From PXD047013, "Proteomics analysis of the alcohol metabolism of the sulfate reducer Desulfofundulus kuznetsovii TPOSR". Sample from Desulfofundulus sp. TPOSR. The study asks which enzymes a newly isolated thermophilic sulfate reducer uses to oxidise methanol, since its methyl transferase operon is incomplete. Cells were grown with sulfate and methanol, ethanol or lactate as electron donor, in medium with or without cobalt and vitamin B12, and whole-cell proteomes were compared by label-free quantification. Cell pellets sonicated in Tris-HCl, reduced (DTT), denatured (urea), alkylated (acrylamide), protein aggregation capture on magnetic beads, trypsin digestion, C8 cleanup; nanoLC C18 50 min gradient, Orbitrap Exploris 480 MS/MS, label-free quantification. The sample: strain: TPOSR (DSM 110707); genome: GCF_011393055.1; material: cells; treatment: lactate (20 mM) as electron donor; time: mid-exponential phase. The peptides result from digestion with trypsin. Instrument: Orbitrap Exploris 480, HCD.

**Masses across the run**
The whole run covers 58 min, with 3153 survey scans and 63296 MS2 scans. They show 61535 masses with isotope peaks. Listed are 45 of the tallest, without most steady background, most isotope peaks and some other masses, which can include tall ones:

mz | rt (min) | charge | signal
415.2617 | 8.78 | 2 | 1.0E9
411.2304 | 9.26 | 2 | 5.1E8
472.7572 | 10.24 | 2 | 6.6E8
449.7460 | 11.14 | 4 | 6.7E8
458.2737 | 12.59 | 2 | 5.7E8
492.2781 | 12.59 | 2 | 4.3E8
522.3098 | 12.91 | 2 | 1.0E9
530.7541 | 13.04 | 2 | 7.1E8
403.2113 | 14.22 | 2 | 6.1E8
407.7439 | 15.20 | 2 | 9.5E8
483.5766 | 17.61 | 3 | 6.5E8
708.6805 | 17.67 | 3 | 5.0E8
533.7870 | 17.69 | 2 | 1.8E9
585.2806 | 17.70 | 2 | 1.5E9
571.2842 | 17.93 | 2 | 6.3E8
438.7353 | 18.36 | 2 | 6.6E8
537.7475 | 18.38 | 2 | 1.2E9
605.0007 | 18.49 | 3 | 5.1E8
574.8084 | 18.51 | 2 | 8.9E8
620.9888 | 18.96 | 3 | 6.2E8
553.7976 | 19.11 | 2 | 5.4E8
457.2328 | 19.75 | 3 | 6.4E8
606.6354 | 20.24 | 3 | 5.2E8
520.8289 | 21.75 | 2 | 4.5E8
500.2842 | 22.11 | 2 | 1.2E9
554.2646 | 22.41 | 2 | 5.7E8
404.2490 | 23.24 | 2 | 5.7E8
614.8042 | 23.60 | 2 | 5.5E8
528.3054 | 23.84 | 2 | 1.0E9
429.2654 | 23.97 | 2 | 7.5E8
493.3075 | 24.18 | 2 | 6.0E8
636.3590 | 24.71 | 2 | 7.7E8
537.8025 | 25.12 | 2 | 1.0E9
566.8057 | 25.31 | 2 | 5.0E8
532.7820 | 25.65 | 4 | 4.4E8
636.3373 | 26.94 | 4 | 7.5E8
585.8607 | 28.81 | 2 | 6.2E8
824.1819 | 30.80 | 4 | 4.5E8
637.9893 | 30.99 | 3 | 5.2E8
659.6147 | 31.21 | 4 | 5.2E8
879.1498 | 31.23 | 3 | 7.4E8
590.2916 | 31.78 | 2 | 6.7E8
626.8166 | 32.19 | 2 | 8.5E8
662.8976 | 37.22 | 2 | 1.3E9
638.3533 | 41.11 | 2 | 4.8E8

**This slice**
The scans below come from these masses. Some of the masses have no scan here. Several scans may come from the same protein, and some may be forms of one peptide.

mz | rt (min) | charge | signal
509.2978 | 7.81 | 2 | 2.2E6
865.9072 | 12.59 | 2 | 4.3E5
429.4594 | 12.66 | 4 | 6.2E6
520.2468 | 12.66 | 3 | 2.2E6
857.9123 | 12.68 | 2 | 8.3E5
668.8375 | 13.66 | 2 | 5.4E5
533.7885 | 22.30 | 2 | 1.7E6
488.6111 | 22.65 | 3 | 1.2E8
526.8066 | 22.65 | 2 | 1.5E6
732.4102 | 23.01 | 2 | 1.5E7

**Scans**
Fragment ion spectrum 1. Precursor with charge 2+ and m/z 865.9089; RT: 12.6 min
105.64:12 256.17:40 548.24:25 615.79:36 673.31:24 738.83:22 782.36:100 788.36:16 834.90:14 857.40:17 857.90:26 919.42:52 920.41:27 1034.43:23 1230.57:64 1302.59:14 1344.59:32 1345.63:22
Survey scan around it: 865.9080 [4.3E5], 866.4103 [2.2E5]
Top candidate: unassigned

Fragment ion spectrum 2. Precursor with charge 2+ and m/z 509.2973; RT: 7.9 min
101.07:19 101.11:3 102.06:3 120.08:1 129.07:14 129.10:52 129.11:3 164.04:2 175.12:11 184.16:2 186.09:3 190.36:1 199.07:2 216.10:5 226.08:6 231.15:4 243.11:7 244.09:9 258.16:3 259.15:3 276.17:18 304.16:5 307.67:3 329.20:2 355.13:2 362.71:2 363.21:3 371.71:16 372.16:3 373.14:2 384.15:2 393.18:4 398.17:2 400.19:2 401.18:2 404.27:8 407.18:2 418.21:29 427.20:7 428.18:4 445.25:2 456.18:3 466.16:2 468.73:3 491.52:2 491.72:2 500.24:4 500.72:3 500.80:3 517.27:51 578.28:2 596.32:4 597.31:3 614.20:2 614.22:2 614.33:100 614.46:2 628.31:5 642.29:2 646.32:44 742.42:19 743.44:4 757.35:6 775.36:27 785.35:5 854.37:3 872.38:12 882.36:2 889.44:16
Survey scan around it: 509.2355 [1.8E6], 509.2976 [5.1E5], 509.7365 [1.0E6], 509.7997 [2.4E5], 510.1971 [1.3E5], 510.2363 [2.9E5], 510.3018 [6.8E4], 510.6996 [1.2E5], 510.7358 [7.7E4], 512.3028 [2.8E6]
Top candidate: KFKPTSPGR
Estimated confidence: very strong
Alternatives: none found
Source protein: Large ribosomal subunit protein uL2 (rplB, A0A1M6G831, Desulfofundulus thermosubterraneus)
Fragment ions: y1 (175.12), y3 (329.20), y5 (517.27), y5(2+) (259.15), y6 (614.33), y6(2+) (307.67), y7 (742.42), y7(2+) (371.71), y8(2+) (445.25), b2 (276.17), b3 (404.27), y6-H2O (596.32), y6-NH3 (597.31), y7-H2O(2+) (362.71), y7-NH3(2+) (363.21), b2-H2O (258.16), a1 (101.11), immonium F (120.08), immonium R (129.11)
Probable co-eluting peptide: GANEEVNER (2+, m/z 509.24): b2 (129.07), b3 (243.11), y2 (304.16), b4 (372.16), y3 (418.21), y5 (646.32), y6 (775.36)

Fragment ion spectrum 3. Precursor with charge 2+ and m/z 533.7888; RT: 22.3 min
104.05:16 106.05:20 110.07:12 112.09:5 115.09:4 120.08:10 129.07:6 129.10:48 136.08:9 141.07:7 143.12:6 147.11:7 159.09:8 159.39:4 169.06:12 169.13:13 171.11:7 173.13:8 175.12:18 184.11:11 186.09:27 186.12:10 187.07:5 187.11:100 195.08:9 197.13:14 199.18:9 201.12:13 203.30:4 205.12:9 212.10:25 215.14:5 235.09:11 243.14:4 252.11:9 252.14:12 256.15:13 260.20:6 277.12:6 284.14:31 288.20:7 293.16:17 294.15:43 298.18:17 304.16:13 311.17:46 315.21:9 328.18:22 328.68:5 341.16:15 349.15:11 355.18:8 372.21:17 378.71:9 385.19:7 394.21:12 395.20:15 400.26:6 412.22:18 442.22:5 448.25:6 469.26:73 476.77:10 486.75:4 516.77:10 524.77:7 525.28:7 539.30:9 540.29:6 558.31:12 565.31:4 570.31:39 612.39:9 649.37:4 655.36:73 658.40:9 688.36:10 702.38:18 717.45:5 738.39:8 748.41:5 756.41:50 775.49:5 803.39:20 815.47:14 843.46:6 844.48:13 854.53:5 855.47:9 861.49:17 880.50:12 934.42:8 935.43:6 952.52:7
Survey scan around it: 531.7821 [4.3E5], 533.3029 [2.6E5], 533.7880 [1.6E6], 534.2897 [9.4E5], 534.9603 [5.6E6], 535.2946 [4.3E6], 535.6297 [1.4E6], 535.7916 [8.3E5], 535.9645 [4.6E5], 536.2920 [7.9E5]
Top candidate: NPVTPWGKPA
Estimated confidence: very strong
Alternatives: none found
Source protein: Large ribosomal subunit protein uL2 (rplB, A0A1M6G831, Desulfofundulus thermosubterraneus)
Fragment ions: y2 (187.11), y3 (315.21), y5 (558.31), y6 (655.36), y6(2+) (328.18), y7 (756.41), y7(2+) (378.71), y8 (855.47), y9 (952.52), y9(2+) (476.77), b2 (212.10), b3 (311.17), b4 (412.22), y3-NH3 (298.18), y7-H2O (738.39), b2-NH3 (195.08), b3-H2O (293.16), b3-NH3 (294.15), b4-H2O (394.21), b4-NH3 (395.20), a2 (184.11), int PWG (341.16), int TPW (385.19), int PWGK (469.26), immonium W (159.09)

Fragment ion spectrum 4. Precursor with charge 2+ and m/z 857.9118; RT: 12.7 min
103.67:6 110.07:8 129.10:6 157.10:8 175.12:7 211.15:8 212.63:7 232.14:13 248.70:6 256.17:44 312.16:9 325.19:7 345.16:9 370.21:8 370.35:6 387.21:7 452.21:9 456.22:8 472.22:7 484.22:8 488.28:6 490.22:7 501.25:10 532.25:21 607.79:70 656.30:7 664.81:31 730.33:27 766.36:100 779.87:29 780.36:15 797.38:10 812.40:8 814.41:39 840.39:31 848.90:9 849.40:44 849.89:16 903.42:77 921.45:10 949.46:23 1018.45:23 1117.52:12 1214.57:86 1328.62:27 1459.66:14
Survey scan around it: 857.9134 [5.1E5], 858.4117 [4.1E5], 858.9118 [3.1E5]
Top candidate: GVVMNPVDHPHGGGEGR
Estimated confidence: very strong
Alternatives: none found
Source protein: Large ribosomal subunit protein uL2 (rplB, A0A1M6G831, Desulfofundulus thermosubterraneus)
Fragment ions: y1 (175.12), y2 (232.14), y6 (532.25), y8 (766.36), y9 (903.42), y9(2+) (452.21), y10 (1018.45), y11 (1117.52), y12 (1214.57), y12(2+) (607.79), y13 (1328.62), y13(2+) (664.81), y14 (1459.66), y14(2+) (730.33), y15(2+) (779.87), b2 (157.10), b3 (256.17), b4 (387.21), b5 (501.25), b8 (812.40), b9 (949.46), y13-NH3(2+) (656.30), b5-NH3 (484.22), a2 (129.10), p-H2O(2+) (848.90), p-NH3(2+) (849.40), int PVD (312.16), int VMN (345.16), immonium H (110.07)

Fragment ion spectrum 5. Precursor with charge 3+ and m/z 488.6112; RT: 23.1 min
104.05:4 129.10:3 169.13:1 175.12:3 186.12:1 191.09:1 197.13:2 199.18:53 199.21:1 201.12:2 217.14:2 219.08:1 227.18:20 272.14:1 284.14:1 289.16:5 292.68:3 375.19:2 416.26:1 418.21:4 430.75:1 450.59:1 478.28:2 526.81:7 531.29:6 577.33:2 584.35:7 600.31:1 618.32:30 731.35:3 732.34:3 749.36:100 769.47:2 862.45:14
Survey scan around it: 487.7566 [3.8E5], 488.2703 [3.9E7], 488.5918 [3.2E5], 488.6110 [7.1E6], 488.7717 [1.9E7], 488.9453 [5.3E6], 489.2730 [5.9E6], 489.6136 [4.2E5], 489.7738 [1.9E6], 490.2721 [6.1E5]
Compared with scan 3, the neutral mass is about 397.25 Da heavier. Shifted by that mass, divided by the ion's charge: that scan's y2 to 584.35 (y6 here), y6(2+) to 526.81 (y10(2+) here), y7(2+) to 577.33 (y11(2+) here).
Top candidate: NPVTPWGKPALGAR
Estimated confidence: strong
Alternatives: none found
Source protein: Large ribosomal subunit protein uL2 (rplB, A0A1M6G831, Desulfofundulus thermosubterraneus)
Fragment ions: y1 (175.12), y4 (416.26), y6 (584.35), y6(2+) (292.68), y8 (769.47), y9(2+) (478.28), y10(2+) (526.81), y11(2+) (577.33), y13(3+) (450.59)

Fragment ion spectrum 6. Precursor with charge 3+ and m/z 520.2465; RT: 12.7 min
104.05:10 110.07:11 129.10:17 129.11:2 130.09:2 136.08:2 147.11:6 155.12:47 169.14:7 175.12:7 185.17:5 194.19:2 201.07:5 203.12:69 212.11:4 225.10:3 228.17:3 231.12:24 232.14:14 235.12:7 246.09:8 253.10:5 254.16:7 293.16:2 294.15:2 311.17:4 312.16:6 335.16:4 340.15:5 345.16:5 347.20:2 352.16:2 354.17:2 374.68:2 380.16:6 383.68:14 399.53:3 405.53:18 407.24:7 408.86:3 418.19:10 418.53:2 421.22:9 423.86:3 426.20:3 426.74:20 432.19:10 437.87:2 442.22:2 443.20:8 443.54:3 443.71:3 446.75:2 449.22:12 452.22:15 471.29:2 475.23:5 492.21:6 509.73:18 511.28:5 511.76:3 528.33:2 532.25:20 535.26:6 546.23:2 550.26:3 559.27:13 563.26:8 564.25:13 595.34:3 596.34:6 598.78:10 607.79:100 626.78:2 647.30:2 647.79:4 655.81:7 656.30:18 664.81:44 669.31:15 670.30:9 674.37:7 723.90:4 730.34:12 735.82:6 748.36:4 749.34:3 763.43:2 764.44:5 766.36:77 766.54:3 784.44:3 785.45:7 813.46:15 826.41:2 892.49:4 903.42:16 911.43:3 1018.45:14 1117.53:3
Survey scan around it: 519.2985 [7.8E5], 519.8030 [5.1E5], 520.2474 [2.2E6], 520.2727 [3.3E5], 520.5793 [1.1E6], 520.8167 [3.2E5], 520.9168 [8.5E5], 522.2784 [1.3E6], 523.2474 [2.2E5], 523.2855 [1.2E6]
Relative to scan 4, this peptide measures about 156.09 Da lighter. The two peak together, so the shorter may have broken off the longer in the ion source. Shared peaks include scan 4's y8, y9, y9(2+), y10, y11, y12(2+), y13(2+) and y14(2+). Shifted by that mass: scan 4's b4 to 231.12 (b2 here), b5 to 345.16 (b3 here), b8 to 656.30 (b6 here).
Top candidate: VMNPVDHPHGGGEGR
Estimated confidence: very strong
Alternatives: none found
Source protein: Large ribosomal subunit protein uL2 (rplB, A0A1M6G831, Desulfofundulus thermosubterraneus)
Fragment ions: y1 (175.12), y2 (232.14), y5 (475.23), y6 (532.25), y7 (669.31), y7(2+) (335.16), y8 (766.36), y8(2+) (383.68), y9 (903.42), y9(2+) (452.22), y10 (1018.45), y10(2+) (509.73), y11 (1117.53), y11(2+) (559.27), y12(2+) (607.79), y12(3+) (405.53), y13(2+) (664.81), y13(3+) (443.54), y14(2+) (730.34), b2 (231.12), b3 (345.16), b4 (442.22), b6 (656.30), y8-H2O (748.36), y8-NH3 (749.34), y8-H2O(2+) (374.68), y9-H2O(2+) (443.20), y9-NH3(2+) (443.71), y11-H2O(2+) (550.26), y12-H2O(2+) (598.78), y13-H2O(2+) (655.81), a2 (203.12), int NP (212.11), int DH-CO (225.10), int HP (235.12), int MN (246.09), int DH (253.10), int NPV (311.17), int PVD (312.16), int VDH (352.16), int PVDH (449.22), immonium M (104.05), immonium H (110.07), immonium R (129.11)

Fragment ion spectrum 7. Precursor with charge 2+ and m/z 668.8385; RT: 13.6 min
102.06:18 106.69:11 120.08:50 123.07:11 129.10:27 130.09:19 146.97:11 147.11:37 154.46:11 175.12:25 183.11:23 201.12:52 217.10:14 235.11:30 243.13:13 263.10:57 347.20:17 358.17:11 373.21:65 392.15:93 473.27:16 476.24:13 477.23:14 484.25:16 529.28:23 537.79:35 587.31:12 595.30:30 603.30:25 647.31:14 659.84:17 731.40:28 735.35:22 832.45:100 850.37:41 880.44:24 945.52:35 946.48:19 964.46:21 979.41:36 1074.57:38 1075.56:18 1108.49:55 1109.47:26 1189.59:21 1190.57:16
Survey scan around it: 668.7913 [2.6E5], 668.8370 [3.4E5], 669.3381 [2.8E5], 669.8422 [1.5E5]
Top candidate: FDEITKTEPEK
Estimated confidence: very strong
Alternatives: none found
Source protein: Large ribosomal subunit protein uL2 (rplB, A0A1M6G831, Desulfofundulus thermosubterraneus)
Fragment ions: y1 (147.11), y3 (373.21), y5 (603.30), y6 (731.40), y7 (832.45), y8 (945.52), y8(2+) (473.27), y9 (1074.57), y9(2+) (537.79), y10 (1189.59), y10(2+) (595.30), b2 (263.10), b3 (392.15), b8 (964.46), b10 (1190.57), y1-H2O (129.10), y1-NH3 (130.09), y9-NH3(2+) (529.28), a2 (235.11), p-H2O(2+) (659.84), int EI (243.13), immonium E (102.06), immonium F (120.08)

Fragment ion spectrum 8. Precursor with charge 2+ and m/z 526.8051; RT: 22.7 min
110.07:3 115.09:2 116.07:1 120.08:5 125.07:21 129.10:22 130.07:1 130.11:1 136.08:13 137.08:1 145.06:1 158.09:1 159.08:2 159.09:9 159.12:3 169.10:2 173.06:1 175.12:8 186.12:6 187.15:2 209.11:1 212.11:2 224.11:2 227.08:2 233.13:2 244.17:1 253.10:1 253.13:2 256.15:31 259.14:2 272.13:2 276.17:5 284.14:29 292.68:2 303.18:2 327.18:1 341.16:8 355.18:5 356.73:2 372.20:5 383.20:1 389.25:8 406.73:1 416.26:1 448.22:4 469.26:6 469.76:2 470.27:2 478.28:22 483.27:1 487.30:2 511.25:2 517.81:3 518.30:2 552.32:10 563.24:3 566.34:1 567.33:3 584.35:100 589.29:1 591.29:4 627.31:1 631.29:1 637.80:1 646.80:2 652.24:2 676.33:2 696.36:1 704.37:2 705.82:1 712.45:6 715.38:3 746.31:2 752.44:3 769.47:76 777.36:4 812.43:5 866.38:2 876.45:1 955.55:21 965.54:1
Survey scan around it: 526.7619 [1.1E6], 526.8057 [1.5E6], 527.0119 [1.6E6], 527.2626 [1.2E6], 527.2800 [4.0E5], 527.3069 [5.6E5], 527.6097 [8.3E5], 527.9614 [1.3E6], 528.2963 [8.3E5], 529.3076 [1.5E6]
Relative to scan 5, this peptide measures about 411.22 Da lighter. The two peak together, so the shorter may have broken off the longer in the ion source. Shared peaks include that scan's y1, y4, y6, y6(2+), y8 and y9(2+).
Top candidate: PWGKPALGAR
Estimated confidence: very strong
Alternatives: none found
Source protein: Large ribosomal subunit protein uL2 (rplB, A0A1M6G831, Desulfofundulus thermosubterraneus)
Fragment ions: y1 (175.12), y3 (303.18), y4 (416.26), y5 (487.30), y6 (584.35), y6(2+) (292.68), y7 (712.45), y7(2+) (356.73), y8 (769.47), y9 (955.55), y9(2+) (478.28), b2 (284.14), b3 (341.16), b4 (469.26), y1-NH3 (158.09), y6-NH3 (567.33), y8-NH3 (752.44), y9-NH3(2+) (469.76), a2 (256.15), p-NH3(2+) (518.30), int GK (186.12), int WGK (372.20), immonium W (159.09)

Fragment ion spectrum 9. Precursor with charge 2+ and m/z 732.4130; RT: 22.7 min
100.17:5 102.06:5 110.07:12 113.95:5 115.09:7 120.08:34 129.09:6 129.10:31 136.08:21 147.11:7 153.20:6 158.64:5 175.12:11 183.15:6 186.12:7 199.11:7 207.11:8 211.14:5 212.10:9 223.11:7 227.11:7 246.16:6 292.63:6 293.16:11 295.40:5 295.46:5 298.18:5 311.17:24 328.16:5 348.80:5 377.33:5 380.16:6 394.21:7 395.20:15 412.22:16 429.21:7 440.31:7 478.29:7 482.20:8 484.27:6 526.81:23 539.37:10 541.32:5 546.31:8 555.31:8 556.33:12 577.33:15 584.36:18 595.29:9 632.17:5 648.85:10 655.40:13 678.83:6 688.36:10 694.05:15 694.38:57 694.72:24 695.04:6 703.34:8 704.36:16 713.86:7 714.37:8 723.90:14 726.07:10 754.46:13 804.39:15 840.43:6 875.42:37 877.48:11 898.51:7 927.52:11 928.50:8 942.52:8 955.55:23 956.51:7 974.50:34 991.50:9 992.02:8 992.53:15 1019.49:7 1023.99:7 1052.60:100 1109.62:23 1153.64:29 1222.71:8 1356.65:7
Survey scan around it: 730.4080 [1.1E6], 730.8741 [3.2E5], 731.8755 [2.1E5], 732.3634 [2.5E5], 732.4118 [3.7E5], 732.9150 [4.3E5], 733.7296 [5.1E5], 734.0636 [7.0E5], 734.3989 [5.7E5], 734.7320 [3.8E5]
The same neutral mass as scan 5, at another charge and at about the same time. Recurring here: that scan's y1, y6, y9(2+), y10(2+) and y11(2+).
Top candidate: NPVTPWGKPALGAR
Estimated confidence: very strong
Alternatives: none found
Source protein: Large ribosomal subunit protein uL2 (rplB, A0A1M6G831, Desulfofundulus thermosubterraneus)
Fragment ions: y1 (175.12), y2 (246.16), y6 (584.36), y9 (955.55), y9(2+) (478.29), y10 (1052.60), y10(2+) (526.81), y11 (1153.64), y11(2+) (577.33), b2 (212.10), b3 (311.17), b4 (412.22), b3-H2O (293.16), b4-H2O (394.21), b4-NH3 (395.20), p-NH3(2+) (723.90), int PVT (298.18)

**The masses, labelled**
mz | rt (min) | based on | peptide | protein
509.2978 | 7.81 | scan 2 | KFKPTSPGR | rplB
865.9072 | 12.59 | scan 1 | unlabelled | -
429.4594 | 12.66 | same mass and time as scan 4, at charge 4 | GVVMNPVDHPHGGGEGR | rplB
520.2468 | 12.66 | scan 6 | VMNPVDHPHGGGEGR | rplB
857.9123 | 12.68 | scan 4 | GVVMNPVDHPHGGGEGR | rplB
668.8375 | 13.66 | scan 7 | FDEITKTEPEK | rplB
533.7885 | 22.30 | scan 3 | NPVTPWGKPA | rplB
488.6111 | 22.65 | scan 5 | NPVTPWGKPALGAR | rplB
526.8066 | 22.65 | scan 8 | PWGKPALGAR | rplB
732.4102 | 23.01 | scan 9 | NPVTPWGKPALGAR | rplB

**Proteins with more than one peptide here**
- Scans 2, 3, 4, 5, 6, 7, 8 and 9: 7 peptides of Large ribosomal subunit protein uL2 (rplB, A0A1M6G831, Desulfofundulus thermosubterraneus). These scans cover residues 5-13, 21-31, 222-238 and 244-257 of its 274 residues.